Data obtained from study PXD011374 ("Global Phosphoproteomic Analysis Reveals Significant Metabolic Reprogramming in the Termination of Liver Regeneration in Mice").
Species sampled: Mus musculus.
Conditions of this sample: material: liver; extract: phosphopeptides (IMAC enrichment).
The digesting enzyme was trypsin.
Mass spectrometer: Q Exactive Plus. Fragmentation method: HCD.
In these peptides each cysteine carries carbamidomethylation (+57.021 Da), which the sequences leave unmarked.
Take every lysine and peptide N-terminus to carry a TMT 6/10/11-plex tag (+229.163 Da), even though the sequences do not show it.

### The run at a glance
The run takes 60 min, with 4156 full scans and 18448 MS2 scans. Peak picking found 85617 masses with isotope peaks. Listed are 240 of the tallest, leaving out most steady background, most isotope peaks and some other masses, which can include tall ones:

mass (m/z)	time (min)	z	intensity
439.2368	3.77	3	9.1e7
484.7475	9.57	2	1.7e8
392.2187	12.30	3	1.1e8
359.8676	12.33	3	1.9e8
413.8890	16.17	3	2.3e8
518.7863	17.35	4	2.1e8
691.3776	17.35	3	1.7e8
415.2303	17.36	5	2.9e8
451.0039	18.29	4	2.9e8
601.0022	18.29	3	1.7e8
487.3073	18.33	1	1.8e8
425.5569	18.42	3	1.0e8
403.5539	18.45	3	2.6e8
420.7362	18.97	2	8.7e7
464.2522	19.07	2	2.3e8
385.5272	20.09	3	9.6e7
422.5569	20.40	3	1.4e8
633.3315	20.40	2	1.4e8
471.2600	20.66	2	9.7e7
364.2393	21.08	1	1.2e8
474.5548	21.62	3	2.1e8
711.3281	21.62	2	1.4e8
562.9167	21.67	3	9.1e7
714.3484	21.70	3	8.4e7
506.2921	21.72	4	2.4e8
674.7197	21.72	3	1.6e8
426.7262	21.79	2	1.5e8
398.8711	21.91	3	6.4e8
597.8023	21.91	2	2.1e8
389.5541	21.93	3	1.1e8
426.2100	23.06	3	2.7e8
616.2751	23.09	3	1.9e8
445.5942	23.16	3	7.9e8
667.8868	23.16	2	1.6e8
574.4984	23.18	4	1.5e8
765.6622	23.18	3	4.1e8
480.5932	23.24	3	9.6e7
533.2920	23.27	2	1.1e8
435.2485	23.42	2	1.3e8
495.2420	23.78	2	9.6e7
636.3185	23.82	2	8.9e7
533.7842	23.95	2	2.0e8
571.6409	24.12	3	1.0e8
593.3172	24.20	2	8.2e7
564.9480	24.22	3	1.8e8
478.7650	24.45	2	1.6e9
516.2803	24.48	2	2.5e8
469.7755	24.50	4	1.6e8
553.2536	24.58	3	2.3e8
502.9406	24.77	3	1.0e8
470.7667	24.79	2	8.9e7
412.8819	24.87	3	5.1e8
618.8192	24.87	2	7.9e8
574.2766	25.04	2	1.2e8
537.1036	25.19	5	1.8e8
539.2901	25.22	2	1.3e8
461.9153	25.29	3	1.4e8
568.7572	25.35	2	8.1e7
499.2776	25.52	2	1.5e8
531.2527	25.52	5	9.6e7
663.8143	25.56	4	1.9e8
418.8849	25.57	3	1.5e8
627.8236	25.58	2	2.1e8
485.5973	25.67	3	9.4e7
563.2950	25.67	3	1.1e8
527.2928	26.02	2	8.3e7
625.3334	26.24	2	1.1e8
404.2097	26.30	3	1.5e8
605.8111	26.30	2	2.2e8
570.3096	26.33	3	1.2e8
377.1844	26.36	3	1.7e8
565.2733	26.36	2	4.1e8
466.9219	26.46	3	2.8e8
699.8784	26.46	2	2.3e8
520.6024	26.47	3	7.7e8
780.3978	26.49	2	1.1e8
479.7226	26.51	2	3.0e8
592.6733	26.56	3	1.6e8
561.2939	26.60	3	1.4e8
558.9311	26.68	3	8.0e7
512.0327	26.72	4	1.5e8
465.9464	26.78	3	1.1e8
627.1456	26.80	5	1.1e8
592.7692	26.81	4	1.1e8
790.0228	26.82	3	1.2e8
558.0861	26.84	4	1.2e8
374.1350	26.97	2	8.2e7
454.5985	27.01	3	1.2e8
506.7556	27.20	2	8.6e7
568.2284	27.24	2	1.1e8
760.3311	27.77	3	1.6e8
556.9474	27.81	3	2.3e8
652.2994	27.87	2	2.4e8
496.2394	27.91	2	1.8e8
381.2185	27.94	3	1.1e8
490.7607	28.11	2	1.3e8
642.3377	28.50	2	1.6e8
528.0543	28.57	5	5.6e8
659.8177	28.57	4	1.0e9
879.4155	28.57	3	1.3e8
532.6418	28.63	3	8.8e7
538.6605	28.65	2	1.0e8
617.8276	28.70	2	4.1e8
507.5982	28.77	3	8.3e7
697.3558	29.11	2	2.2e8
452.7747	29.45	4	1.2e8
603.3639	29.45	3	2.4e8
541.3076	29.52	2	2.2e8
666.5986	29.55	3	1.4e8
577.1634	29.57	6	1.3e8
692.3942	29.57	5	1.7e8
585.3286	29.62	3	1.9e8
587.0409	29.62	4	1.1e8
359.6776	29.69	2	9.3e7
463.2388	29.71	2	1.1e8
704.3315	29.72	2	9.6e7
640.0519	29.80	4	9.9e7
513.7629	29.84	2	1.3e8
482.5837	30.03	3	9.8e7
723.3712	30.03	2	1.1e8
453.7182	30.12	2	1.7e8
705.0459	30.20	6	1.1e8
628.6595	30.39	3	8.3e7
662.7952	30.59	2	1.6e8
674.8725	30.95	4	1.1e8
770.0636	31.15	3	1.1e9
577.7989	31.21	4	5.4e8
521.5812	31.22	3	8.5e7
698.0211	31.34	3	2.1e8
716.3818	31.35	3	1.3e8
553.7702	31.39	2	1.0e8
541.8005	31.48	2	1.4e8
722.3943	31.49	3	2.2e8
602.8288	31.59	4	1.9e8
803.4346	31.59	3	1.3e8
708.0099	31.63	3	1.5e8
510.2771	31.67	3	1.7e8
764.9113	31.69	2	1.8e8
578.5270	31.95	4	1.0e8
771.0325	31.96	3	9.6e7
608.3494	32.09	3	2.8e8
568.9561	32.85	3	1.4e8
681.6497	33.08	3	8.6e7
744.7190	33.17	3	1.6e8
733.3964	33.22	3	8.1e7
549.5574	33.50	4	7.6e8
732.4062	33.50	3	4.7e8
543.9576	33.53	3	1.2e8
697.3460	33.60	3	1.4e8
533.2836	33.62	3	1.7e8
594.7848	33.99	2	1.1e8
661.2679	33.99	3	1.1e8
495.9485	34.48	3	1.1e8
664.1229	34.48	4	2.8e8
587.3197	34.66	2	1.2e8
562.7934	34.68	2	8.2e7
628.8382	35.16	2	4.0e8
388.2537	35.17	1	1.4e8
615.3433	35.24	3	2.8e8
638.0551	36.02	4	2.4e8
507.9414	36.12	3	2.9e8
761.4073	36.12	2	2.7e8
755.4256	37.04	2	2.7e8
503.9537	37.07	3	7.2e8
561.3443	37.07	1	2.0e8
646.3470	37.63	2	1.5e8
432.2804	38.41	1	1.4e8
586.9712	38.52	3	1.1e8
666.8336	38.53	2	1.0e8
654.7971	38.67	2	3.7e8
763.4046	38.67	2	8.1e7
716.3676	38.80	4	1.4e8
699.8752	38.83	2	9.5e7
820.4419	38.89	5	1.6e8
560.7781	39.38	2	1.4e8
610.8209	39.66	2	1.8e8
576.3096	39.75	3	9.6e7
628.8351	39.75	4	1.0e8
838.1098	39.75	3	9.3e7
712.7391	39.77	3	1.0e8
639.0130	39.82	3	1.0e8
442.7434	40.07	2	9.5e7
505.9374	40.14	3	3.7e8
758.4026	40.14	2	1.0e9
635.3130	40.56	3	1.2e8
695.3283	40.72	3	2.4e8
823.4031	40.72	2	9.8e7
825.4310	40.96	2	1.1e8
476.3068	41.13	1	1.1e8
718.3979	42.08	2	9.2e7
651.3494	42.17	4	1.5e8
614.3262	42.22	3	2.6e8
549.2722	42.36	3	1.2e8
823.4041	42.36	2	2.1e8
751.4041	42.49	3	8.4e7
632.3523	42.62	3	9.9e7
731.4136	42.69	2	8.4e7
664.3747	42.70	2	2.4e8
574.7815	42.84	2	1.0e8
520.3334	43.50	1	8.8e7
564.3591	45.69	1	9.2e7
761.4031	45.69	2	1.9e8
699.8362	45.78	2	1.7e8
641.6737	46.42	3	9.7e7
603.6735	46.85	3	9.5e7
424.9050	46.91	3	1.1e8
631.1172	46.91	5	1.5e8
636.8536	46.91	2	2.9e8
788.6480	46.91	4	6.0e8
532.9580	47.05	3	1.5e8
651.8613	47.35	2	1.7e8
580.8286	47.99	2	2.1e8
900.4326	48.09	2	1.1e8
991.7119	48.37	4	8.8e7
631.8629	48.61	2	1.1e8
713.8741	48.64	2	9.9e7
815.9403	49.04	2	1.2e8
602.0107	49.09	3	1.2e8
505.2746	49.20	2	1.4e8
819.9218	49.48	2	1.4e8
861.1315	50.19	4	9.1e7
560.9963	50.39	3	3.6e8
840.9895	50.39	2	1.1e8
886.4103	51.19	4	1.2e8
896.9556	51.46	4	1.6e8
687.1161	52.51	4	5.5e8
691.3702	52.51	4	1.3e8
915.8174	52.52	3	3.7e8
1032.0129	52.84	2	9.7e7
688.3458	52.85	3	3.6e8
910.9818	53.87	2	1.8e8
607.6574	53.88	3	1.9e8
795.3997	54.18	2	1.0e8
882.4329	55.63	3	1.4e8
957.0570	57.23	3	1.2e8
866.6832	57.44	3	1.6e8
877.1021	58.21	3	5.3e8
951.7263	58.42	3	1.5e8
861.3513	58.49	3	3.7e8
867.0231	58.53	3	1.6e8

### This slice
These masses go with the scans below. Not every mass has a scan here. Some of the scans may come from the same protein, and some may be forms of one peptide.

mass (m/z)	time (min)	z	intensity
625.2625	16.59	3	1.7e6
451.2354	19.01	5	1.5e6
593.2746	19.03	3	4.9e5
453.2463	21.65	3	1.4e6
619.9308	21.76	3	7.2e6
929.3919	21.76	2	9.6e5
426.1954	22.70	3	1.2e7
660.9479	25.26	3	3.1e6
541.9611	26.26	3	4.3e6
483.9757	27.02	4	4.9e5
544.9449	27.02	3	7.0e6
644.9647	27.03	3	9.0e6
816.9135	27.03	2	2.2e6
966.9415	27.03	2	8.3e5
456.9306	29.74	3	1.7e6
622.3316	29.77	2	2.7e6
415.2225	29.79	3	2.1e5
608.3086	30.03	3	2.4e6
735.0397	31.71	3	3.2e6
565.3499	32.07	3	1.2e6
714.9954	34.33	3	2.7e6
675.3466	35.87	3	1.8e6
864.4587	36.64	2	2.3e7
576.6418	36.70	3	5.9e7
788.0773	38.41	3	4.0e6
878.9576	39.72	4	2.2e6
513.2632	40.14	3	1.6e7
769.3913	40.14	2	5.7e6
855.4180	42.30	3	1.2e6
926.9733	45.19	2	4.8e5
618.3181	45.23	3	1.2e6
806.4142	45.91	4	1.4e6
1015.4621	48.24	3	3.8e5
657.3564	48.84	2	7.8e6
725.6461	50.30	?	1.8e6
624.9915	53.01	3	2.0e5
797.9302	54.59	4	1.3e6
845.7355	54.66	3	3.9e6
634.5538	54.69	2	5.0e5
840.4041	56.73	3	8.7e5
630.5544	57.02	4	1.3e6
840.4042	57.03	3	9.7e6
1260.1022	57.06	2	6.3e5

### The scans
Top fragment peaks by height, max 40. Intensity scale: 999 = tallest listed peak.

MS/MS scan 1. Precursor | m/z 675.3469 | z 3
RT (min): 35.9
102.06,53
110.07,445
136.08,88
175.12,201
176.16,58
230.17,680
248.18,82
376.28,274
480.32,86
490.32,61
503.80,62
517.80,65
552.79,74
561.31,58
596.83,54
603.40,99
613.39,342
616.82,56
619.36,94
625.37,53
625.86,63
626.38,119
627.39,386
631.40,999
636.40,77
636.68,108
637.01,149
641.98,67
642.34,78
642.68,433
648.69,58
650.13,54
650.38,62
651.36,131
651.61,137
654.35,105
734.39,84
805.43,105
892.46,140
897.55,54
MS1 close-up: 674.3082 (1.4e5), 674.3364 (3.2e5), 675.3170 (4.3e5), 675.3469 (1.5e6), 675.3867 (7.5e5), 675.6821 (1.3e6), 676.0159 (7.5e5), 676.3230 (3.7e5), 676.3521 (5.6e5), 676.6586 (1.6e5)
Fragment matches: 230.17 = tag ion, 110.07 = imm. H, 642.68 = parent-H3PO4 3+, 376.28 = y1, 892.46 = y6, 654.35 = b10-H3PO4 2+, 805.43 = y5, 619.36 = y3, 734.39 = y4, 517.80 = b7-H3PO4 2+, 490.32 = y2, 561.31 = b8-H3PO4 2+, 897.55 = b6-H3PO4, 596.83 = b9-H3PO4 2+, 102.06 = imm. E
Candidate sequences:
- RLS(+79.97)ESLHSADENK, probability 50%
- RLSES(+79.97)LHSADENK, probability 45%
The fragments leave the site open.
Protein: Biorientation of chromosomes in cell division protein 1-like 1 (Bod1l, E9Q6J5)

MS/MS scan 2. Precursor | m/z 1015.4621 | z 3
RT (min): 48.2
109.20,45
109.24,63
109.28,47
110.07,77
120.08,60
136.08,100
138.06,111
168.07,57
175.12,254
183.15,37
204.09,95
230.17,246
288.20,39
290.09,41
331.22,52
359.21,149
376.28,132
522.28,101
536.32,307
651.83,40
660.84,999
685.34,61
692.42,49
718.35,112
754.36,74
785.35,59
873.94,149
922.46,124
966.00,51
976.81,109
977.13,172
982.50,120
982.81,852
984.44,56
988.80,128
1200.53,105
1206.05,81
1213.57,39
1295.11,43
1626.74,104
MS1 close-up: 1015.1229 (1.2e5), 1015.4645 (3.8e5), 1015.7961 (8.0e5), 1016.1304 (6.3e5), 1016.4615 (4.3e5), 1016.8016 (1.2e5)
Fragment matches: 660.84 = y12 2+, 982.81 = parent-H3PO4 3+, 536.32 = y4, 175.12 = y1, 230.17 = tag ion, 873.94 = y16 2+, 359.21 = b1, 922.46 = y8, 718.35 = y13 2+, 1200.53 = b8-H3PO4, 1626.74 = b12-H3PO4, 522.28 = b2, 136.08 = imm. Y, 1206.05 = b20-H3PO4 2+, 754.36 = b4-H2O, 685.34 = b3, 120.08 = imm. F, 331.22 = a1, 651.83 = y12-H2O 2+, 288.20 = y2
Candidate sequences:
- EYYSTES(+79.97)EPLTN(+0.98)GGQRPSSDTFLR, probability 90%
Protein: Bridge-like lipid transfer protein family member 3B (Bltp3b, A2RSJ4)

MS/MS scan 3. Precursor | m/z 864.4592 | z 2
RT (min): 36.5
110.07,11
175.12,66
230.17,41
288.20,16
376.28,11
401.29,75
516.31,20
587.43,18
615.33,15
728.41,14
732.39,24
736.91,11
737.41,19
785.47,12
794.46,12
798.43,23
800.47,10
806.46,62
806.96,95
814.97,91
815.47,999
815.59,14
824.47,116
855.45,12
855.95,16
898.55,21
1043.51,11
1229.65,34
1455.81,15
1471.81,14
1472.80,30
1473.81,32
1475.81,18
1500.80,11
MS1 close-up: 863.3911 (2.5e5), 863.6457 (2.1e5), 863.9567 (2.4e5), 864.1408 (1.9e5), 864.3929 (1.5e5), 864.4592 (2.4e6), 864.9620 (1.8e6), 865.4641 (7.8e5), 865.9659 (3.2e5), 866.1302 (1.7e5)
Fragment matches: 815.47 = parent-H3PO4 2+, 401.29 = y3, 175.12 = y1, 230.17 = tag ion, 1229.65 = b7-H3PO4, 732.39 = y6, 898.55 = b4-H3PO4, 516.31 = y4, 587.43 = b1, 288.20 = y2, 855.95 = parent-NH3 2+, 615.33 = b7-H3PO4 2+, 1455.81 = b9-H3PO4, 728.41 = b9-H3PO4 2+, 855.45 = parent-H2O 2+, 1043.51 = y9-H3PO4
Candidate sequences:
- KNQS(+79.97)SEDILR, probability 98%
Protein: Apoptosis-stimulating of p53 protein 2 (Tp53bp2, Q8CG79)

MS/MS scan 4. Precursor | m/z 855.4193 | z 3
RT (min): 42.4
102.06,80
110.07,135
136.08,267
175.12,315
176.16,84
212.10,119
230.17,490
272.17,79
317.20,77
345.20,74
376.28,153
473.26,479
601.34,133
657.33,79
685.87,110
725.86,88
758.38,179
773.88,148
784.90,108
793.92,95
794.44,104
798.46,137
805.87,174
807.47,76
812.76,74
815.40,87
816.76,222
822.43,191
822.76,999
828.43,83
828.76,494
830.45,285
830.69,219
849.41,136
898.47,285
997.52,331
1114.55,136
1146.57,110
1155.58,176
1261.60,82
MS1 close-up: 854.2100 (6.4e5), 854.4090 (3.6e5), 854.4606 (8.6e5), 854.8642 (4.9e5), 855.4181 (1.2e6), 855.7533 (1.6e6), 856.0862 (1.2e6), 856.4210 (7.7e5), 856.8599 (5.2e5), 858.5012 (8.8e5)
Fragment matches: 822.76 = parent-H3PO4 3+, 230.17 = tag ion, 473.26 = b3-H3PO4, 997.52 = y16 2+, 175.12 = y1, 898.47 = y9, 136.08 = imm. Y, 1114.55 = y11, 849.41 = parent-H2O 3+, 601.34 = y6, 784.90 = b10-H3PO4 2+, 793.92 = y13 2+, 725.86 = b8 2+, 102.06 = imm. E, 317.20 = b1
Candidate sequences:
- SSS(+79.97)PYFKDSEPAEAGGIQR, probability 80%
- SS(+79.97)SPYFKDSEPAEAGGIQR, probability 10%
The fragments leave the site open.
Protein: Sorting nexin-9 (Snx9, Q91VH2)

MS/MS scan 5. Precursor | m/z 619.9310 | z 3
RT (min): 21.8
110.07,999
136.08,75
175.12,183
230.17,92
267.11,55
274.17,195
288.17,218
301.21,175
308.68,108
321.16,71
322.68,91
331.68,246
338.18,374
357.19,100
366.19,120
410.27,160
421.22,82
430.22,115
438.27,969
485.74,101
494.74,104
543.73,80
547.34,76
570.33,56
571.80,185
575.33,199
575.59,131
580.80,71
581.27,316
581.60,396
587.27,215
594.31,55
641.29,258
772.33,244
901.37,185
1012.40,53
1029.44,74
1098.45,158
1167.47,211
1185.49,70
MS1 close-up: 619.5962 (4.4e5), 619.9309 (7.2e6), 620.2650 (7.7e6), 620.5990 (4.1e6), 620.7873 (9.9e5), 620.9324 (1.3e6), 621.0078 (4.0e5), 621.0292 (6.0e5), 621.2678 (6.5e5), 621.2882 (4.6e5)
Fragment matches: 110.07 = imm. H, 438.27 = b2, 338.18 = y2, 641.29 = y5, 331.68 = b4 2+, 772.33 = y6, 288.17 = b3 2+, 587.27 = parent-H3PO4 3+, 901.37 = y7, 175.12 = y1, 301.21 = b1, 410.27 = a2, 1098.45 = y9-H3PO4, 366.19 = b5-H3PO4 2+, 430.22 = b6-H3PO4 2+, 494.74 = b7-H3PO4 2+, 230.17 = tag ion, 322.68 = b4-H2O 2+, 543.73 = b7 2+, 547.34 = a3, 136.08 = imm. Y, 1029.44 = y8, 321.16 = y2-NH3, 1185.49 = y10-H3PO4, 1012.40 = y8-NH3
Candidate sequences:
- AHHSS(+79.97)QEMSSEYR, probability 90%
- AHHS(+79.97)SQEMSSEYR, probability 5%
The fragments leave the site open.
Protein: Ethanolamine-phosphate cytidylyltransferase (Pcyt2, Q922E4)

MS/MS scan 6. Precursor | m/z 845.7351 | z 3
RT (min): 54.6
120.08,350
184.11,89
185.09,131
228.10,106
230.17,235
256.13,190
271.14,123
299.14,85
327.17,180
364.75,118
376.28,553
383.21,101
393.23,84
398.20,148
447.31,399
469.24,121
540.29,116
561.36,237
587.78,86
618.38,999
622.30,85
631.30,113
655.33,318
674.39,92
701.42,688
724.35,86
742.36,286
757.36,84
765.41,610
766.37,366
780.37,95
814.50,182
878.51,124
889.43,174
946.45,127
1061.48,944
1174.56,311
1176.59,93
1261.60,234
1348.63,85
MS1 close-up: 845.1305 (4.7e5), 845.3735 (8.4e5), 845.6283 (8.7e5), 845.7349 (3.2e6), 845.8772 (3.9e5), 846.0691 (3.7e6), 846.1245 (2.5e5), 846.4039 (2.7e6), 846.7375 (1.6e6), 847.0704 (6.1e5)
Fragment matches: 618.38 = y4, 1061.48 = b7, 701.42 = y5-CH4SO, 765.41 = y5, 376.28 = y1, 447.31 = y2, 120.08 = imm. F, 655.33 = b3, 1174.56 = b8, 742.36 = b4, 561.36 = y3, 230.17 = tag ion, 1261.60 = b9, 814.50 = y6-CH4SO, 889.43 = b5, 946.45 = b6, 383.21 = y5 2+, 724.35 = b4-H2O, 1348.63 = b10, 393.23 = b1
Candidate sequences:
- YFDSFGDLSSAS(+79.97)AIM(+15.99)GNAK, probability 95%
- YFDSFGDLSS(+79.97)ASAIM(+15.99)GNAK, probability 5%
The fragments leave the site open.
Protein: Hemoglobin subunit beta-1 (Hbb-b1, P02088) (or a close relative)

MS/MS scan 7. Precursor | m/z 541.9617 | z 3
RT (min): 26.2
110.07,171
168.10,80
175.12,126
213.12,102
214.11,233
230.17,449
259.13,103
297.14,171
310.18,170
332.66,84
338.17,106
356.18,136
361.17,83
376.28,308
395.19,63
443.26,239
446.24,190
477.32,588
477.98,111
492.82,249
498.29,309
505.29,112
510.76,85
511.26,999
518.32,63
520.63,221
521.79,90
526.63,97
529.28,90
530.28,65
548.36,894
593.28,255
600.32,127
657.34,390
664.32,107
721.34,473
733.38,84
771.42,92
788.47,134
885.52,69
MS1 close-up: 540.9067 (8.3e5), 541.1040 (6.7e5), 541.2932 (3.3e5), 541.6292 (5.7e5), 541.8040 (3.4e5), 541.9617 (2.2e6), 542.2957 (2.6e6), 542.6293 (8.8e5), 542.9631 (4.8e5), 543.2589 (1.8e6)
Fragment matches: nothing assigned
Candidate sequences: none found

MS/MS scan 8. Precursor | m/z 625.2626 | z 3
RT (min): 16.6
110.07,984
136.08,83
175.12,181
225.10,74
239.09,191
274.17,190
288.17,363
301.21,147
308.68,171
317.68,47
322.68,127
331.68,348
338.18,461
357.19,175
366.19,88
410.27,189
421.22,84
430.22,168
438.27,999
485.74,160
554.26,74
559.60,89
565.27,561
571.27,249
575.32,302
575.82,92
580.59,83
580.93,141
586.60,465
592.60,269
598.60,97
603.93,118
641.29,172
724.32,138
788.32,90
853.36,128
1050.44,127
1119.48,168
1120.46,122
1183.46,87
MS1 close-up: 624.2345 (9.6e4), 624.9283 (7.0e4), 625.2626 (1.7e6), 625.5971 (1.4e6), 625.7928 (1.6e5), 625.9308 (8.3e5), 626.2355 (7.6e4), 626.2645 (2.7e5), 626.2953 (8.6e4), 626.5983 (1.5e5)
Against scan 5, this peptide measures about 15.99 Da heavier. The peaks in common include that scan's b1, b2, b3 2+, b4 2+, y1, y2 and y5. Shifted by that mass: scan 5's y6 to 788.32.
Fragment matches: 438.27 = b2, 110.07 = imm. H, 338.18 = y2, 288.17 = b3 2+, 331.68 = b4 2+, 575.32 = b3, 592.60 = parent-H3PO4 3+, 410.27 = a2, 175.12 = y1, 641.29 = y5, 430.22 = b6-H3PO4 2+, 301.21 = b1, 724.32 = y6-CH4SO, 853.36 = y7-CH4SO, 322.68 = b4-H2O 2+, 603.93 = parent-CH4SO 3+, 788.32 = y6, 366.19 = b5-H3PO4 2+, 136.08 = imm. Y, 225.10 = internal-HS, 554.26 = y4
Candidate sequences:
- AHHSS(+79.97)QEM(+15.99)SSEYR, probability 50%
- AHHS(+79.97)SQEM(+15.99)SSEYR, probability 50%
The fragments leave the site open.
Protein: Ethanolamine-phosphate cytidylyltransferase (Pcyt2, Q922E4)

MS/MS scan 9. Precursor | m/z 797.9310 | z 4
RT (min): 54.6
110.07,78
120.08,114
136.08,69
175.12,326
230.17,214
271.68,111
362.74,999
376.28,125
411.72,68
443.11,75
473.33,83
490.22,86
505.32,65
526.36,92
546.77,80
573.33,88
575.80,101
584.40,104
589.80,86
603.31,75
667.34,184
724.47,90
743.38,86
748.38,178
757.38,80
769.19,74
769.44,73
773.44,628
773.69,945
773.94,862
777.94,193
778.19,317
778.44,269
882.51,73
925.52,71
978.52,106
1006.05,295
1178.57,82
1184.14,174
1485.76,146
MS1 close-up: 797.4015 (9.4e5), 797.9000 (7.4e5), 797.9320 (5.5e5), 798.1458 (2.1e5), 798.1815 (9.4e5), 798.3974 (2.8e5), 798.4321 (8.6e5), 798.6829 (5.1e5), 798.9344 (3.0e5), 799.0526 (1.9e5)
Fragment matches: 362.74 = b5-H3PO4 2+, 773.69 = parent-H3PO4 4+ 13C, 773.94 = parent-H3PO4 4+ 13C2, 773.44 = parent-H3PO4 4+, 175.12 = y1, 230.17 = tag ion, 1184.14 = y19 2+, 1485.76 = y13, 120.08 = imm. F, 271.68 = b3 2+, 526.36 = internal-PAK, 724.47 = b5-H3PO4, 573.33 = y5, 743.38 = y13 2+, 589.80 = b8 2+, 882.51 = internal-PCVPAK, 411.72 = b5 2+
Candidate sequences:
- VGRLS(+79.97)PCVPAKPPLAEFEEGLLDR, probability 90%
Protein: NGFI-A-binding protein 2 (Nab2, Q61127)

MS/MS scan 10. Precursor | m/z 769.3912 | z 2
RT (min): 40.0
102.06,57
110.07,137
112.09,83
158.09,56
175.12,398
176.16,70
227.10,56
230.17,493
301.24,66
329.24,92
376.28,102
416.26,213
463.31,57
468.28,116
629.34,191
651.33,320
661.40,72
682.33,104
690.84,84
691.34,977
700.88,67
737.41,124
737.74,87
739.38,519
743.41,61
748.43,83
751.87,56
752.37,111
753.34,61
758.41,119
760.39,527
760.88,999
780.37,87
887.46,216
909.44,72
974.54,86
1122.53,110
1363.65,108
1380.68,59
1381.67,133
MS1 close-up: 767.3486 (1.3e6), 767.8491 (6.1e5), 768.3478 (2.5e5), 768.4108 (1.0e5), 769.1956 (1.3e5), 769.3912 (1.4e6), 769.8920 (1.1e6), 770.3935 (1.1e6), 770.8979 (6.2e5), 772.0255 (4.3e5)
Fragment matches: 760.88 = parent-NH3 2+, 760.39 = parent-H2O 2+, 230.17 = tag ion, 175.12 = y1, 651.33 = b4, 887.46 = y9, 416.26 = y4, 752.37 = a5, 1122.53 = b9, 1363.65 = b12, 329.24 = b1, 780.37 = b5, 112.09 = imm. R-NH3, 301.24 = a1, 102.06 = imm. E, 158.09 = y1-NH3
Candidate sequences:
- VNADEVGGEALGR and a sodium ion in place of a proton (+21.982 Da), position not fixed by the fragments, probability 40%
Protein: a variant or close relative of Hemoglobin subunit beta-1 (Hbb-b1, P02088), if the peptide is right

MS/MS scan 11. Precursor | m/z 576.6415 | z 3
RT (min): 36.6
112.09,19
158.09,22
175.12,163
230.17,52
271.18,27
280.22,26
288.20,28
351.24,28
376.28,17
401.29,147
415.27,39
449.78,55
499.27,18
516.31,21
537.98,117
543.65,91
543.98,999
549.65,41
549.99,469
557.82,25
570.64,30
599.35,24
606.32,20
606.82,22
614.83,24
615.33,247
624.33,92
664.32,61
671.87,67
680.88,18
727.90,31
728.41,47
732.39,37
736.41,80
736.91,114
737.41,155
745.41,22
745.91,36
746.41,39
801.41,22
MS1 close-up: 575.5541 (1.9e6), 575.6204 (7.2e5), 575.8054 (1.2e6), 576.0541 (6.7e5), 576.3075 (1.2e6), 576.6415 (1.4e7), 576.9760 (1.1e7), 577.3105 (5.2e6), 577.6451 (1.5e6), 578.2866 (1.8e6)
Same neutral mass as scan 3, in a different charge state and at about the same time. Recurring here: that scan's y1, y2, y3, y4 and y6.
Fragment matches: 543.98 = parent-H3PO4 3+, 615.33 = b7-H3PO4 2+, 175.12 = y1, 401.29 = y3, 671.87 = b8-H3PO4 2+, 664.32 = b7 2+, 449.78 = b4-H3PO4 2+, 230.17 = tag ion, 728.41 = b9-H3PO4 2+, 415.27 = b3 2+, 732.39 = y6, 570.64 = parent-H2O 3+, 288.20 = y2, 351.24 = b2 2+, 271.18 = y2-NH3, 557.82 = b6-H3PO4 2+, 801.41 = y7-H3PO4, 158.09 = y1-NH3, 516.31 = y4, 112.09 = imm. R-NH3
Candidate sequences:
- KNQS(+79.97)SEDILR, probability 99%
Protein: Apoptosis-stimulating of p53 protein 2 (Tp53bp2, Q8CG79)

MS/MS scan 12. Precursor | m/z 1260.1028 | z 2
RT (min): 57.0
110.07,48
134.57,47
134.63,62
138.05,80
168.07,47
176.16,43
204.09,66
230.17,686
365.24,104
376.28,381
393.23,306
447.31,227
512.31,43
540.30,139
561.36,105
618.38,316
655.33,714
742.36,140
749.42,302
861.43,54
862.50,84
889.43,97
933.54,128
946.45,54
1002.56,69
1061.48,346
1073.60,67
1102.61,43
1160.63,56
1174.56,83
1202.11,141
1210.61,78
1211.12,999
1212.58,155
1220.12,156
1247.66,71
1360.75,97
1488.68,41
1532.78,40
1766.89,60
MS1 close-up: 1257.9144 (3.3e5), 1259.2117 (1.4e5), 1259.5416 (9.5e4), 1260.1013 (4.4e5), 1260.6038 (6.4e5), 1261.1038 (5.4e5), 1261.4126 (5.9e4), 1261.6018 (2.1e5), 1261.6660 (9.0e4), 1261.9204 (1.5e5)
Relative to scan 6, the neutral mass is about 15.99 Da lighter. Recurring here: scan 6's b5, b6, b7, b8, y1, y2, y3 and y4. Shifted by that mass: that scan's y5 to 749.42.
Fragment matches: 1211.12 = parent-H3PO4 2+, 655.33 = b3, 230.17 = tag ion, 376.28 = y1, 1061.48 = b7, 618.38 = y4, 393.23 = b1, 749.42 = y5, 447.31 = y2, 742.36 = b4, 540.30 = b2, 933.54 = y7, 561.36 = y3, 365.24 = a1, 1360.75 = y12-H3PO4, 889.43 = b5, 862.50 = y6, 1174.56 = b8, 1247.66 = y11-H3PO4, 1002.56 = y8-H3PO4, 1073.60 = y9-H3PO4, 1766.89 = y16-H3PO4, 1160.63 = y10-H3PO4, 946.45 = b6, 861.43 = a5, 512.31 = a2, 1488.68 = b12-H3PO4, 1532.78 = y14-H3PO4
Candidate sequences:
- YFDSFGDLSSAS(+79.97)AIMGNAK, probability 98%
Protein: Hemoglobin subunit beta-1 (Hbb-b1, P02088) (or a close relative)

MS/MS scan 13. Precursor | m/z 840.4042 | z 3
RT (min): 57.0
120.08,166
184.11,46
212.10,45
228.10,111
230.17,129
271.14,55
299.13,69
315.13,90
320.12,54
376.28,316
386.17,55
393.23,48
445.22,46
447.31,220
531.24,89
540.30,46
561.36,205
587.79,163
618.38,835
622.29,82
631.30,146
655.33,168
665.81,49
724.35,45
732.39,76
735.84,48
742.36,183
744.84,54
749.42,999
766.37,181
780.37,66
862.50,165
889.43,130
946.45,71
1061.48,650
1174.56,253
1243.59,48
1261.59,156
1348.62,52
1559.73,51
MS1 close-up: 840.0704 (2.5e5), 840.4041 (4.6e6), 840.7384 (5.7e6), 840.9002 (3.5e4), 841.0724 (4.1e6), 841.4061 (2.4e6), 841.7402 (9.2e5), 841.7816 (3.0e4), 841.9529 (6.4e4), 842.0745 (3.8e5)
The same neutral mass as scan 12, at another charge and at about the same time. The peaks in common include that scan's b7, b8, y1, y2, y3, y4, y5 and y6.
Fragment matches: 749.42 = y5, 618.38 = y4, 1061.48 = b7, 376.28 = y1, 1174.56 = b8, 447.31 = y2, 561.36 = y3, 742.36 = b4, 655.33 = b3, 120.08 = imm. F, 862.50 = y6, 1261.59 = b9, 889.43 = b5, 230.17 = tag ion, 622.29 = y16 3+, 732.39 = y5-NH3, 946.45 = b6, 320.12 = internal-FGD, 1348.62 = b10, 1559.73 = b13-H3PO4, 393.23 = b1, 1243.59 = b9-H2O, 540.30 = b2, 724.35 = b4-H2O
Candidate sequences:
- YFDSFGDLSSAS(+79.97)AIMGNAK, probability 75%
- YFDSFGDLSS(+79.97)ASAIMGNAK, probability 20%
The fragments leave the site open.
Protein: Hemoglobin subunit beta-1 (Hbb-b1, P02088) (or a close relative)

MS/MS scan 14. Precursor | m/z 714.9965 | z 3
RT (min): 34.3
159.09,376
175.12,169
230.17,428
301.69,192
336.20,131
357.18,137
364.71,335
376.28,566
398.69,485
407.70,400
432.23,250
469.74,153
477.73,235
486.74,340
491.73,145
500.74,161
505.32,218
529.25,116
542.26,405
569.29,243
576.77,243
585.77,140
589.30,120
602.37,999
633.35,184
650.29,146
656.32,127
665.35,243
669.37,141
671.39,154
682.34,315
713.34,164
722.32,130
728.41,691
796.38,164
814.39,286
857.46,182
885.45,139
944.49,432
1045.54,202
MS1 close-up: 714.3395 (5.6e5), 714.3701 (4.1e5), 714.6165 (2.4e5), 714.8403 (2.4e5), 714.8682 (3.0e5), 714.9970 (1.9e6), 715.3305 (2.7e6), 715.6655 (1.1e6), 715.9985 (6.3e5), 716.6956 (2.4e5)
Fragment matches: 602.37 = y3, 728.41 = y5-H3PO4, 376.28 = y1, 398.69 = b6-H2O 2+, 944.49 = y7-H3PO4, 230.17 = tag ion, 542.26 = b8-H2O 2+, 407.70 = b6 2+, 159.09 = imm. W, 364.71 = y5-H3PO4 2+, 682.34 = parent-H3PO4 3+, 814.39 = b6, 432.23 = b2, 569.29 = b3, 505.32 = y2, 1045.54 = y8-H3PO4, 301.69 = y3 2+, 857.46 = y6-H3PO4, 796.38 = b6-H2O, 713.34 = b5, 500.74 = b7 2+, 671.39 = y4-H3PO4, 650.29 = b10-H2O 2+, 491.73 = b7-H2O 2+, 585.77 = b9-H2O 2+, 357.18 = b5 2+, 336.20 = y4-H3PO4 2+, 722.32 = b12-H3PO4 2+, 656.32 = b4
Candidate sequences:
- SDHSGTWTSEGS(+79.97)PEK, probability 99%
Protein: Biorientation of chromosomes in cell division protein 1-like 1 (Bod1l, E9Q6J5)

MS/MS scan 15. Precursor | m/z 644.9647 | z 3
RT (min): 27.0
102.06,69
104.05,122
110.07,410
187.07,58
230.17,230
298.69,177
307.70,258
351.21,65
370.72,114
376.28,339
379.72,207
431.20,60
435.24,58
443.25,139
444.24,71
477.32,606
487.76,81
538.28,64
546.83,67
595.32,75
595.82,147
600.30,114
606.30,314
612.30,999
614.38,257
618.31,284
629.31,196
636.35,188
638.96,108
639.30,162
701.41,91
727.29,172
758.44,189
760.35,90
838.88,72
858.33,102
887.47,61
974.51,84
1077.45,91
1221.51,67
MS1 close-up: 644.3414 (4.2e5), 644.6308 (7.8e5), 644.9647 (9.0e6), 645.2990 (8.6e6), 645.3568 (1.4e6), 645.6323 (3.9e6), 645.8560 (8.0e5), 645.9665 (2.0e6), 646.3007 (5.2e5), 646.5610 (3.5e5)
Fragment matches: 612.30 = parent-H3PO4 3+, 477.32 = y2, 110.07 = imm. H, 376.28 = y1, 307.70 = y3 2+, 614.38 = y3, 230.17 = tag ion, 379.72 = y5 2+, 629.31 = b5-H3PO4, 758.44 = y5, 298.69 = y3-H2O 2+, 727.29 = b5, 639.30 = parent-H2O 3+ 13C, 443.25 = b3-H3PO4, 104.05 = imm. M, 370.72 = y5-H2O 2+, 638.96 = parent-H2O 3+, 701.41 = y4, 760.35 = b6-H3PO4, 974.51 = y7, 487.76 = y7 2+, 444.24 = y6 2+, 102.06 = imm. E, 1221.51 = b11-H3PO4, 351.21 = y4 2+, 538.28 = y8 2+, 887.47 = y6, 187.07 = internal-GE, 435.24 = y6-H2O 2+
Candidate sequences:
- SGS(+79.97)GEMTSEGSHTK, probability 55%
- S(+79.97)GSGEMTSEGSHTK, probability 45%
The fragments leave the site open.
Protein: Bridge-like lipid transfer protein family member 3B (Bltp3b, A2RSJ4)

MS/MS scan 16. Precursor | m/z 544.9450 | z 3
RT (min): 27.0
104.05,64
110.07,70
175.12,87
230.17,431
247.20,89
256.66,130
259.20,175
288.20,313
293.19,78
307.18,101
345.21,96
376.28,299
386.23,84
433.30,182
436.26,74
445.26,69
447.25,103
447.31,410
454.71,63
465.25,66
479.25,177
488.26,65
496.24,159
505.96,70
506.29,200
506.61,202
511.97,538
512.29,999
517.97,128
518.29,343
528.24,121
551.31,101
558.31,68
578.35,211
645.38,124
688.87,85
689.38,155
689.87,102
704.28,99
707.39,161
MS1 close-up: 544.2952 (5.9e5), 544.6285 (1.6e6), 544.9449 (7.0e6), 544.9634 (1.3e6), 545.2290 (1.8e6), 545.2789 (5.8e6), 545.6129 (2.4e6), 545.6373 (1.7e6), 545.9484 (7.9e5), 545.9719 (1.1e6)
Fragment matches: 512.29 = parent-H3PO4 3+, 230.17 = tag ion, 447.31 = y2, 376.28 = y1, 578.35 = y3, 479.25 = b7-H3PO4 2+, 707.39 = y4, 256.66 = b3-H3PO4 2+, 528.24 = b7 2+, 307.18 = b4-H3PO4 2+, 104.05 = imm. M, 454.71 = b6-H2O 2+
Candidate sequences:
- RGS(+79.97)TSQEMAK, probability 90%
- RGST(+79.97)SQEMAK, probability 5%
The fragments leave the site open.
Protein: Biorientation of chromosomes in cell division protein 1-like 1 (Bod1l, E9Q6J5)

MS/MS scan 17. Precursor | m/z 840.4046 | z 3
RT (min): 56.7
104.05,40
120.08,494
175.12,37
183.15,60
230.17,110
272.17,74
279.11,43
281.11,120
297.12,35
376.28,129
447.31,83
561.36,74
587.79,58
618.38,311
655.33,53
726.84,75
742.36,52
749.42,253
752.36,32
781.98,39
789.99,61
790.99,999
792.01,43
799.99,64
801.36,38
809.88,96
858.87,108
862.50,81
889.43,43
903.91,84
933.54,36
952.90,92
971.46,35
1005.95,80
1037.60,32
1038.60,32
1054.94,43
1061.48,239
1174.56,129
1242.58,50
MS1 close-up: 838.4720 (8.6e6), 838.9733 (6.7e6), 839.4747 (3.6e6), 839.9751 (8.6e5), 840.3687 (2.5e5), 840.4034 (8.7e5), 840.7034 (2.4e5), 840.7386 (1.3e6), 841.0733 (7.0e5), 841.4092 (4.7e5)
Fragment matches: 120.08 = imm. F, 618.38 = y4, 749.42 = y5, 1061.48 = b7, 376.28 = y1, 1174.56 = b8, 230.17 = tag ion, 447.31 = y2, 862.50 = y6, 561.36 = y3, 655.33 = b3, 742.36 = b4, 889.43 = b5, 104.05 = imm. M, 933.54 = y7
Candidate sequences:
- YFDSFGDLSS(+79.97)ASAIMGNAK, probability 45%
- YFDSFGDLSSAS(+79.97)AIMGNAK, probability 35%
- YFDSFGDLS(+79.97)SASAIMGNAK, probability 15%
The fragments leave the site open.
Protein: Hemoglobin subunit beta-1 (Hbb-b1, P02088) (or a close relative)

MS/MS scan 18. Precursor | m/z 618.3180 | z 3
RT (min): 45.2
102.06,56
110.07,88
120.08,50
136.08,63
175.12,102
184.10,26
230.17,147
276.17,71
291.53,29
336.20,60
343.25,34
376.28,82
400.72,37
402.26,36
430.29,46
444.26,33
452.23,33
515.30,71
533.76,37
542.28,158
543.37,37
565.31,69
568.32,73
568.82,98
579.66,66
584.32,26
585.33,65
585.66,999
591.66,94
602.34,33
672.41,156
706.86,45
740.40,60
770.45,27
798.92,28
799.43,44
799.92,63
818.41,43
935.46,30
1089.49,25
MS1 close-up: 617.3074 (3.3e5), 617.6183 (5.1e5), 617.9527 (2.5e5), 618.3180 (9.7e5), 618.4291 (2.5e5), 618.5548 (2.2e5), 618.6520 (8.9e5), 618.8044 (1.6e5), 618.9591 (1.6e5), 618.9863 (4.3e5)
Fragment matches: 585.66 = parent-H3PO4 3+, 542.28 = y10-H3PO4 2+, 672.41 = b4, 230.17 = tag ion, 175.12 = y1, 276.17 = y2, 740.40 = b12-H3PO4 2+, 336.20 = y6-H3PO4 2+, 102.06 = imm. E, 430.29 = b2, 706.86 = y13-H3PO4 2+, 543.37 = b3, 400.72 = y7-H3PO4 2+, 343.25 = b1
Candidate sequences:
- ISLEPGEELRGS(+79.97)TR, probability 98%
Protein: Adhesion G protein-coupled receptor A2 (Adgra2, Q91ZV8)

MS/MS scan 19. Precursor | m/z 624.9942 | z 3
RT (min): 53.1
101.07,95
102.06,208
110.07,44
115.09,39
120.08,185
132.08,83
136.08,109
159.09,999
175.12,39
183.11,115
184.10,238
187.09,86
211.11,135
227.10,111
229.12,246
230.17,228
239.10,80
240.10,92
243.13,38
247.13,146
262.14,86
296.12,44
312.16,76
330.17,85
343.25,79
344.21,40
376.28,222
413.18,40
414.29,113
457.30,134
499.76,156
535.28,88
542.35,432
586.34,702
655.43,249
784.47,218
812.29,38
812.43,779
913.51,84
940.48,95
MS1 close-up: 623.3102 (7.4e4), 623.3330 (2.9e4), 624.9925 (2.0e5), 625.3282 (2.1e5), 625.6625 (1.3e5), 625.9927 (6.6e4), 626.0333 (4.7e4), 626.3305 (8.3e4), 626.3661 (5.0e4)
Fragment matches: nothing assigned
Candidate sequences: unknown

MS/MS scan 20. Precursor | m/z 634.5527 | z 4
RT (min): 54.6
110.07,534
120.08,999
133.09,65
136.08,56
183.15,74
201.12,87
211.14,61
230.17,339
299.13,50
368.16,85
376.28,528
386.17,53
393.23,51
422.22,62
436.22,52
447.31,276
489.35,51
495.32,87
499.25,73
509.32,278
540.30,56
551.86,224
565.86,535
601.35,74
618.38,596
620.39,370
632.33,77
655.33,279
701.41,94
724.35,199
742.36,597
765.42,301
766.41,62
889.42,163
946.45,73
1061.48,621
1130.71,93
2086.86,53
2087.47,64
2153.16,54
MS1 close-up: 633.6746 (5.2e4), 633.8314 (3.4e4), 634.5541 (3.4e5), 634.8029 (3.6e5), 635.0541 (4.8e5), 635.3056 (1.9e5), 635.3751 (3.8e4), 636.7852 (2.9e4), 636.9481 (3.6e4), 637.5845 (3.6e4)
Fragment matches: 120.08 = imm. F, 1061.48 = b7, 742.36 = b4, 618.38 = y4, 376.28 = y1, 230.17 = tag ion, 765.42 = y5, 655.33 = b3, 447.31 = y2, 724.35 = b4-H2O, 889.42 = b5, 701.41 = y5-CH4SO, 201.12 = internal-LS, 632.33 = y11-H3PO4 2+, 601.35 = y4-NH3, 946.45 = b6, 540.30 = b2, 136.08 = imm. Y, 393.23 = b1
Candidate sequences:
- YFDSFGDLSS(+79.97)ASAIM(+15.99)GNAK, probability 45%
- YFDSFGDLSSAS(+79.97)AIM(+15.99)GNAK, probability 30%
- YFDSFGDLS(+79.97)SASAIM(+15.99)GNAK, probability 25%
The fragments leave the site open.
Protein: Hemoglobin subunit beta-1 (Hbb-b1, P02088) (or a close relative)

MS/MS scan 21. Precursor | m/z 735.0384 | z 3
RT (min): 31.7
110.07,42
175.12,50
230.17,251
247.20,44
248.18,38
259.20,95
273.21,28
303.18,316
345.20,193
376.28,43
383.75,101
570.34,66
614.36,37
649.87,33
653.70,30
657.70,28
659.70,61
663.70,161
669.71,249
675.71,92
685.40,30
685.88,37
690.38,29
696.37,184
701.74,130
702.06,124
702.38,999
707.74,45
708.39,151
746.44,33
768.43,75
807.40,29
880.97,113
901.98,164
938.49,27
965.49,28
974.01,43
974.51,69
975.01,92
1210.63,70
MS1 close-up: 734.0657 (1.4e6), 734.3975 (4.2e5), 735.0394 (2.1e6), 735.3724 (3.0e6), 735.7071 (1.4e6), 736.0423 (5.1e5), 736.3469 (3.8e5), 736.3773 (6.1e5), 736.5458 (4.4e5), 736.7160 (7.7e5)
Fragment matches: 702.38 = parent-H3PO4 3+, 303.18 = y2, 345.20 = b1, 901.98 = b16-H3PO4 2+, 880.97 = y17-H3PO4 2+, 614.36 = y10 2+, 649.87 = y11 2+, 807.40 = b7-H3PO4
Candidate sequences:
- N(+0.98)GHGAAS(+79.97)AAGLKGPGDQR, probability 60%
Protein: Ethanolamine-phosphate cytidylyltransferase (Pcyt2, Q922E4), if the peptide is right

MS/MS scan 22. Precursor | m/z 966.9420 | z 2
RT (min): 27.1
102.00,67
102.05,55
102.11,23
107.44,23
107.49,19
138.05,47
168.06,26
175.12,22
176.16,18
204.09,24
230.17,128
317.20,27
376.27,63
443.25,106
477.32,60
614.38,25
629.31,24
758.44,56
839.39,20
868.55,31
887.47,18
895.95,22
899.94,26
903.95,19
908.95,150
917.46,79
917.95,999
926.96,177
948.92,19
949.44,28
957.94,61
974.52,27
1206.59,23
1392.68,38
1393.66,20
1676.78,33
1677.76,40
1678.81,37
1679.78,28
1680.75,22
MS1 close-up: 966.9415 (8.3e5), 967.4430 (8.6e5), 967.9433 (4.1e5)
Fragment matches: 917.95 = parent-H3PO4 2+, 230.17 = tag ion, 443.25 = b3-H3PO4, 376.27 = y1, 957.94 = parent-H2O 2+, 477.32 = y2, 758.44 = y5, 1392.68 = y11, 974.52 = y7, 317.20 = b1, 614.38 = y3, 629.31 = b5-H3PO4, 1206.59 = y9, 887.47 = y6
Candidate sequences:
- SGS(+79.97)GEMTSEGSHTK, probability 95%
Protein: Bridge-like lipid transfer protein family member 3B (Bltp3b, A2RSJ4)

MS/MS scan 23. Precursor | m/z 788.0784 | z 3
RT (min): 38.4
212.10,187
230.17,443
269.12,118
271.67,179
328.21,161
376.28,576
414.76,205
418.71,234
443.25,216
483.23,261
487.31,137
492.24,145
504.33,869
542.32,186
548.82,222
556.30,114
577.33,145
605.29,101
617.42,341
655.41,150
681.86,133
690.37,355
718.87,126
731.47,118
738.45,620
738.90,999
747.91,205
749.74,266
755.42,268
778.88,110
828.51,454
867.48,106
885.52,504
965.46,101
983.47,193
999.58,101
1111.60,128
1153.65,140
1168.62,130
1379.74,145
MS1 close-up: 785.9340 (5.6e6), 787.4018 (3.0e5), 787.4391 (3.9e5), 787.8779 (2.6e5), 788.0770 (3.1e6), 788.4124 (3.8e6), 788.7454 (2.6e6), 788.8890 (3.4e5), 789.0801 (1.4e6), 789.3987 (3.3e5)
Fragment matches: 504.33 = y2, 376.28 = y1, 828.51 = y5, 230.17 = tag ion, 690.37 = y11 2+, 617.42 = y3, 755.42 = parent-H3PO4 3+, 483.23 = b6-H2O 2+, 418.71 = b5-H2O 2+, 548.82 = y8 2+, 443.25 = b6-H3PO4 2+, 414.76 = y5 2+, 983.47 = b6, 212.10 = internal-PN, 542.32 = b3-H3PO4, 271.67 = b3-H3PO4 2+, 328.21 = b4-H3PO4 2+, 655.41 = b4-H3PO4, 492.24 = b6 2+, 577.33 = y9 2+, 1379.74 = y11, 1153.65 = y9, 487.31 = y2-NH3, 681.86 = y11-NH3 2+, 1168.62 = b9-H3PO4, 1111.60 = b8-H3PO4, 718.87 = b12-H3PO4 2+, 269.12 = internal-GPN, 731.47 = y4, 556.30 = b8-H3PO4 2+, 965.46 = b6-H2O, 999.58 = y7, 605.29 = b8 2+
Candidate sequences:
- RSS(+79.97)ITEPEGPNGPNIQK, probability 60%
- RS(+79.97)SITEPEGPNGPNIQK, probability 40%
The fragments leave the site open.
Protein: Apoptosis-stimulating of p53 protein 2 (Tp53bp2, Q8CG79)

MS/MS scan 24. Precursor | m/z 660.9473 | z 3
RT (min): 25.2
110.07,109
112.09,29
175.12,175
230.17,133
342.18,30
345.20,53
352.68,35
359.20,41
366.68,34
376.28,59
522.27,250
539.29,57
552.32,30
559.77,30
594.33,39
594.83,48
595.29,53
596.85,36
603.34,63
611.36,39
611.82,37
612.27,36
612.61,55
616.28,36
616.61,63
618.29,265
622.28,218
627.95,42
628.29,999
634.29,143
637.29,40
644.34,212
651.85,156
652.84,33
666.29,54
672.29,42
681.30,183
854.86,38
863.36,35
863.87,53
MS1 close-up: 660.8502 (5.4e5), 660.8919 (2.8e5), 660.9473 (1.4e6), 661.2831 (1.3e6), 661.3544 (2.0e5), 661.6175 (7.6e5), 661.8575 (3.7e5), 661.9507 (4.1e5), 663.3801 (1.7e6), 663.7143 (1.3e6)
Fragment matches: 628.29 = parent-H3PO4 3+, 522.27 = y4, 681.30 = b10-H3PO4 2+, 175.12 = y1, 230.17 = tag ion, 110.07 = imm. H, 345.20 = b1, 595.29 = b3, 359.20 = y3, 637.29 = y5, 366.68 = b4 2+, 342.18 = y3-NH3, 112.09 = imm. R-NH3
Candidate sequences:
- DYSHS(+79.97)SSRDDYPSR, probability 40%
- DYSHSSS(+79.97)RDDYPSR, probability 30%
- DYSHSS(+79.97)SRDDYPSR, probability 25%
The fragments leave the site open.
Protein: RNA binding motif protein, X-linked-like-1 (Rbmxl1, Q91VM5)

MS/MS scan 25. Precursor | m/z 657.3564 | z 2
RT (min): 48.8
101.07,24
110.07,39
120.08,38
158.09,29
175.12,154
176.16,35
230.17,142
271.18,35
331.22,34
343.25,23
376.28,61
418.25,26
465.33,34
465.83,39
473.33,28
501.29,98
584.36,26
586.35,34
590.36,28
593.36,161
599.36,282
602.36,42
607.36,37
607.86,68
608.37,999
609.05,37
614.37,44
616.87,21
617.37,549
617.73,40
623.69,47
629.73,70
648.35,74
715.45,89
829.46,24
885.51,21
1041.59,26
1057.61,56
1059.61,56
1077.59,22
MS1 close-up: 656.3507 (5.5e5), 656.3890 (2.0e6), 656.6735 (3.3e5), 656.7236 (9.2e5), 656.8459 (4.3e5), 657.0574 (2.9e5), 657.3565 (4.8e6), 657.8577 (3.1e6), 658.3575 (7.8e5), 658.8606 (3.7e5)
Fragment matches: 608.37 = parent-H3PO4 2+, 175.12 = y1, 230.17 = tag ion, 501.29 = b3-H3PO4, 715.45 = y6, 648.35 = parent-H2O 2+, 614.37 = b4-H3PO4, 602.36 = y5, 271.18 = y2-NH3, 331.22 = b1, 158.09 = y1-NH3, 418.25 = b2, 584.36 = y5-H2O, 829.46 = b6-H3PO4, 101.07 = imm. Q, 885.51 = y8-H3PO4
Candidate sequences:
- TST(+79.97)LSQVLR, probability 90%
- TS(+79.97)TLSQVLR, probability 10%
The fragments leave the site open.
Protein: Protein FAM114A2 (Fam114a2, Q8VE88)

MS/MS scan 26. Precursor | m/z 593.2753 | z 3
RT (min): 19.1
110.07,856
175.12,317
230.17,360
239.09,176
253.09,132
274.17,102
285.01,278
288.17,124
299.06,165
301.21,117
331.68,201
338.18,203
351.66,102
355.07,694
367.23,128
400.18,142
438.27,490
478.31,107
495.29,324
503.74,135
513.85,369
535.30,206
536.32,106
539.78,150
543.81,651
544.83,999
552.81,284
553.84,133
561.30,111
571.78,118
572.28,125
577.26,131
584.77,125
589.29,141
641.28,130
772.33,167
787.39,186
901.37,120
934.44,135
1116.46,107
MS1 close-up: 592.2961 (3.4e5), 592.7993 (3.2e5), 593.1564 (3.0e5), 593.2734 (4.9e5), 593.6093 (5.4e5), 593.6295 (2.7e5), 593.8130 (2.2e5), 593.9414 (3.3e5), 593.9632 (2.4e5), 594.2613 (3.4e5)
Against scan 5, this peptide measures about 79.97 Da lighter. The peaks in common include scan 5's b2, b3 2+, b4 2+, y1, y2, y5, y6 and y7. Shifted by that mass, divided by the ion's charge: that scan's b7 2+ to 503.74.
Fragment matches: 110.07 = imm. H, 438.27 = b2, 230.17 = tag ion, 175.12 = y1, 338.18 = y2, 331.68 = b4 2+, 772.33 = y6, 503.74 = b7 2+, 641.28 = y5, 288.17 = b3 2+, 901.37 = y7, 301.21 = b1, 1116.46 = y9
Candidate sequences:
- AHHSSQEMSSEYR, probability 99%
Protein: Ethanolamine-phosphate cytidylyltransferase (Pcyt2, Q922E4)

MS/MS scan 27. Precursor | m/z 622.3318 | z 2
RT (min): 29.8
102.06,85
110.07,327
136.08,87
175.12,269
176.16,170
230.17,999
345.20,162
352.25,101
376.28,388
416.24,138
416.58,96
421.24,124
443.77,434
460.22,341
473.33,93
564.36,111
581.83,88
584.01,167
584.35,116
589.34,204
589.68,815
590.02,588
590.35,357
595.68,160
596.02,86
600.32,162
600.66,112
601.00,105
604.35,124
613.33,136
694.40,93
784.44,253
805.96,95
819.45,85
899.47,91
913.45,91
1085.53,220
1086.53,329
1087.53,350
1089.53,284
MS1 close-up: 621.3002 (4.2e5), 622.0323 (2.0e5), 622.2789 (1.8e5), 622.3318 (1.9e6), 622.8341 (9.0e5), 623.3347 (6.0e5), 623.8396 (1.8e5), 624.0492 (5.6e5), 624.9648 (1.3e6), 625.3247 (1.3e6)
Fragment matches: 230.17 = tag ion, 376.28 = y1, 460.22 = b2, 784.44 = y5, 345.20 = b1, 613.33 = parent-H2O 2+, 564.36 = y3, 899.47 = y6, 136.08 = imm. Y
Candidate sequences:
- DDGYSTK, probability 98%
Protein: RNA binding motif protein, X-linked-like-1 (Rbmxl1, Q91VM5) (or a close relative)

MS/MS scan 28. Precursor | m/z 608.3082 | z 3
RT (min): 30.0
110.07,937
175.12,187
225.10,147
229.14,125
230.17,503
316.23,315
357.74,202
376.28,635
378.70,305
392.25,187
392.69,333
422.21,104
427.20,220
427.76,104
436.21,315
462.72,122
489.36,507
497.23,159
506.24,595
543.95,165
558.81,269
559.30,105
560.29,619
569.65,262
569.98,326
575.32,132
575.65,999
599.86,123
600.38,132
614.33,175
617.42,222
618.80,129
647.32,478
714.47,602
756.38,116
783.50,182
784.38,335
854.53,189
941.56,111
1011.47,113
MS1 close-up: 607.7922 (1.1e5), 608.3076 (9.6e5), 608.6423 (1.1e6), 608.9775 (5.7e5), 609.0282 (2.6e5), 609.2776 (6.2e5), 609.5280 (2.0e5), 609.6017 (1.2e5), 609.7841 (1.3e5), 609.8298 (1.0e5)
Fragment matches: 575.65 = parent-H3PO4 3+, 110.07 = imm. H, 376.28 = y1, 560.29 = b3, 714.47 = y4, 506.24 = b8-H3PO4 2+, 489.36 = y2, 230.17 = tag ion, 647.32 = b4, 784.38 = b5, 392.69 = b5 2+, 436.21 = b6 2+, 617.42 = y3, 427.20 = b6-H2O 2+, 357.74 = y4 2+, 854.53 = y6-H3PO4, 392.25 = y5-H3PO4 2+, 783.50 = y5-H3PO4, 225.10 = internal-SH, 618.80 = b10-H3PO4 2+, 462.72 = b7-H2O 2+, 756.38 = a5, 1011.47 = b8-H3PO4, 941.56 = y7-H3PO4, 427.76 = y6-H3PO4 2+
Candidate sequences:
- NTDSHSAS(+79.97)PQLK, probability 95%
Protein: DNA topoisomerase 2-binding protein 1 (Topbp1, Q6ZQF0)

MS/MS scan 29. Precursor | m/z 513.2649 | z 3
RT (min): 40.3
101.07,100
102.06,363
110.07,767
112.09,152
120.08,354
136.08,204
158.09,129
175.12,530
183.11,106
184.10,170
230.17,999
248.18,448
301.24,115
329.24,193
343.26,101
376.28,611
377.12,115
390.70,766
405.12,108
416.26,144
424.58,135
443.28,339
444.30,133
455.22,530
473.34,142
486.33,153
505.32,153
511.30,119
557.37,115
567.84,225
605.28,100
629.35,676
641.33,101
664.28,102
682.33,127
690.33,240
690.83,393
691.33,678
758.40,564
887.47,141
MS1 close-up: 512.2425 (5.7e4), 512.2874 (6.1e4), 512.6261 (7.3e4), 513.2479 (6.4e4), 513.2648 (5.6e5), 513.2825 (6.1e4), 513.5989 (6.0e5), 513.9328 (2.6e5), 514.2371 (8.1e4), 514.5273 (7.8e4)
Fragment matches: 230.17 = tag ion, 390.70 = y8 2+, 629.35 = b4, 175.12 = y1, 455.22 = y9 2+, 102.06 = imm. E, 443.28 = b2, 329.24 = b1, 486.33 = a3, 112.09 = imm. R-NH3, 416.26 = y4, 158.09 = y1-NH3, 301.24 = a1, 605.28 = y12 2+
Candidate sequences:
- VNADEVGGEALGR with a sodium ion in place of a proton (+21.982 Da); the site is not settled, probability 90%
Protein: a variant or close relative of Hemoglobin subunit beta-1 (Hbb-b1, P02088)

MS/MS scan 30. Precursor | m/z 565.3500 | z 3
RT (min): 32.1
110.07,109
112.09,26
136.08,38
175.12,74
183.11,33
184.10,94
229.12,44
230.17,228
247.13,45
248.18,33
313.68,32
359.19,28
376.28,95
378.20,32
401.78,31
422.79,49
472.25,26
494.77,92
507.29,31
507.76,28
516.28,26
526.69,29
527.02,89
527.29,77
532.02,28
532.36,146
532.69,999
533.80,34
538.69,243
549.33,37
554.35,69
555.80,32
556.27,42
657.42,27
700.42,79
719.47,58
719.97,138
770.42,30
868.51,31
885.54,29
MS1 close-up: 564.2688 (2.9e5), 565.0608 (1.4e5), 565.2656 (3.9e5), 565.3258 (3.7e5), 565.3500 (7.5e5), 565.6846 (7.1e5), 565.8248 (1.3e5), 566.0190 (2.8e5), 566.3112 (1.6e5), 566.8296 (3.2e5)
Fragment matches: nothing assigned
Candidate sequences: no reliable match

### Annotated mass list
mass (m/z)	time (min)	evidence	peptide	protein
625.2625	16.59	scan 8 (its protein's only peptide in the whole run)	AHHSS(+79.97)QEM(+15.99)SSEYR (site uncertain)	Pcyt2 (rests on one peptide)
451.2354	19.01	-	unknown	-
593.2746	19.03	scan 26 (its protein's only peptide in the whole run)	AHHSSQEMSSEYR	Pcyt2 (rests on one peptide)
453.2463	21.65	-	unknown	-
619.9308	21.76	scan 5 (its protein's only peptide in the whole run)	AHHSS(+79.97)QEMSSEYR (site uncertain)	Pcyt2 (rests on one peptide)
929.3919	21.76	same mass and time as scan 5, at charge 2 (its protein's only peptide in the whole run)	AHHSS(+79.97)QEMSSEYR (site uncertain)	Pcyt2 (rests on one peptide)
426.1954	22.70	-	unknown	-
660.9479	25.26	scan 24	DYSHS(+79.97)SSRDDYPSR (site uncertain)	Rbmxl1
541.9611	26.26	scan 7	unknown	-
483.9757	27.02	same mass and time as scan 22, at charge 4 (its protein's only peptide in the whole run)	SGS(+79.97)GEMTSEGSHTK	Bltp3b (rests on one peptide)
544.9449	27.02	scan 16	RGS(+79.97)TSQEMAK (site uncertain)	Bod1l
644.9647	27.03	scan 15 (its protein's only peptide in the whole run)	SGS(+79.97)GEMTSEGSHTK (site uncertain)	Bltp3b (rests on one peptide)
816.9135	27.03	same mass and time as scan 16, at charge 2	RGS(+79.97)TSQEMAK (site uncertain)	Bod1l
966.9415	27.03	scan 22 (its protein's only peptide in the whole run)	SGS(+79.97)GEMTSEGSHTK	Bltp3b (rests on one peptide)
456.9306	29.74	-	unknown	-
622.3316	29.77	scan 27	DDGYSTK	Rbmxl1 (or a close relative)
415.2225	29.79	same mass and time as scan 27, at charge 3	DDGYSTK	Rbmxl1 (or a close relative)
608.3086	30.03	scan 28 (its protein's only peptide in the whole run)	NTDSHSAS(+79.97)PQLK	Topbp1 (rests on one peptide)
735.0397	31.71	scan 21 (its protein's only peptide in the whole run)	N(+0.98)GHGAAS(+79.97)AAGLKGPGDQR (uncertain)	Pcyt2, if the peptide is right (rests on one peptide)
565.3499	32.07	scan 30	unknown	-
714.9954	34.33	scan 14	SDHSGTWTSEGS(+79.97)PEK	Bod1l
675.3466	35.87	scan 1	RLS(+79.97)ESLHSADENK (site uncertain)	Bod1l
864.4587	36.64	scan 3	KNQS(+79.97)SEDILR	Tp53bp2
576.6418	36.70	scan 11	KNQS(+79.97)SEDILR	Tp53bp2
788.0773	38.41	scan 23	RSS(+79.97)ITEPEGPNGPNIQK (site uncertain)	Tp53bp2
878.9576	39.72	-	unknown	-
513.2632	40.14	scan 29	VNADEVGGEALGR + a sodium ion in place of a proton (+21.982 Da) (site open)	a variant or close relative of Hbb-b1
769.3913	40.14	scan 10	VNADEVGGEALGR and a sodium ion in place of a proton (+21.982 Da), position not fixed by the fragments (only a guess)	a variant or close relative of Hbb-b1, if the peptide is right
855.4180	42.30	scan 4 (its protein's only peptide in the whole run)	SSS(+79.97)PYFKDSEPAEAGGIQR (site uncertain)	Snx9 (rests on one peptide)
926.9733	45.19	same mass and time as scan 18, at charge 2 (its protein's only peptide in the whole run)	ISLEPGEELRGS(+79.97)TR	Adgra2 (rests on one peptide)
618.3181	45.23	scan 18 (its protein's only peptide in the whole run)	ISLEPGEELRGS(+79.97)TR	Adgra2 (rests on one peptide)
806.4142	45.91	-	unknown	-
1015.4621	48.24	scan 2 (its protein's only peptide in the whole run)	EYYSTES(+79.97)EPLTN(+0.98)GGQRPSSDTFLR	Bltp3b (rests on one peptide)
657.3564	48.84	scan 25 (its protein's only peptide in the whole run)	TST(+79.97)LSQVLR (site uncertain)	Fam114a2 (rests on one peptide)
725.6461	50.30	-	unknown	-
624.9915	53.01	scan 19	unknown	-
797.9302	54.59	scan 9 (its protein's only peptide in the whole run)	VGRLS(+79.97)PCVPAKPPLAEFEEGLLDR	Nab2 (rests on one peptide)
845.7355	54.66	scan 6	YFDSFGDLSSAS(+79.97)AIM(+15.99)GNAK (site uncertain)	Hbb-b1 (or a close relative)
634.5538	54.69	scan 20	YFDSFGDLSS(+79.97)ASAIM(+15.99)GNAK (site uncertain)	Hbb-b1 (or a close relative)
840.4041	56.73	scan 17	YFDSFGDLSS(+79.97)ASAIMGNAK (site uncertain)	Hbb-b1 (or a close relative)
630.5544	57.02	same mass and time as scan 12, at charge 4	YFDSFGDLSSAS(+79.97)AIMGNAK	Hbb-b1 (or a close relative)
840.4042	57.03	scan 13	YFDSFGDLSSAS(+79.97)AIMGNAK (site uncertain)	Hbb-b1 (or a close relative)
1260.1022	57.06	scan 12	YFDSFGDLSSAS(+79.97)AIMGNAK	Hbb-b1 (or a close relative)

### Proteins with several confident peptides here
- Scans 1, 14 and 16: 3 peptides of Biorientation of chromosomes in cell division protein 1-like 1 (Bod1l, E9Q6J5). These scans cover residues 630-642, 1069-1078 and 2543-2557 of its 3032 residues.
- Scans 2, 15 and 22: 2 peptides of Bridge-like lipid transfer protein family member 3B (Bltp3b, A2RSJ4). These scans cover residues 771-794 and 986-999 of its 1457 residues.
- Scans 3, 11 and 23: 2 peptides of Apoptosis-stimulating of p53 protein 2 (Tp53bp2, Q8CG79). These scans cover residues 476-485 and 734-750 of its 1128 residues.
- Scans 6, 12, 13, 17, 20 and 29: 2 peptides of Hemoglobin subunit beta-1 (Hbb-b1, P02088) or of its close relatives. Scan 10 may belong here too.
- Scans 24 and 27: 2 peptides of RNA binding motif protein, X-linked-like-1 (Rbmxl1, Q91VM5). These scans cover residues 208-214 and 242-255 of its 388 residues. 1 of the peptides could also come from a close relative.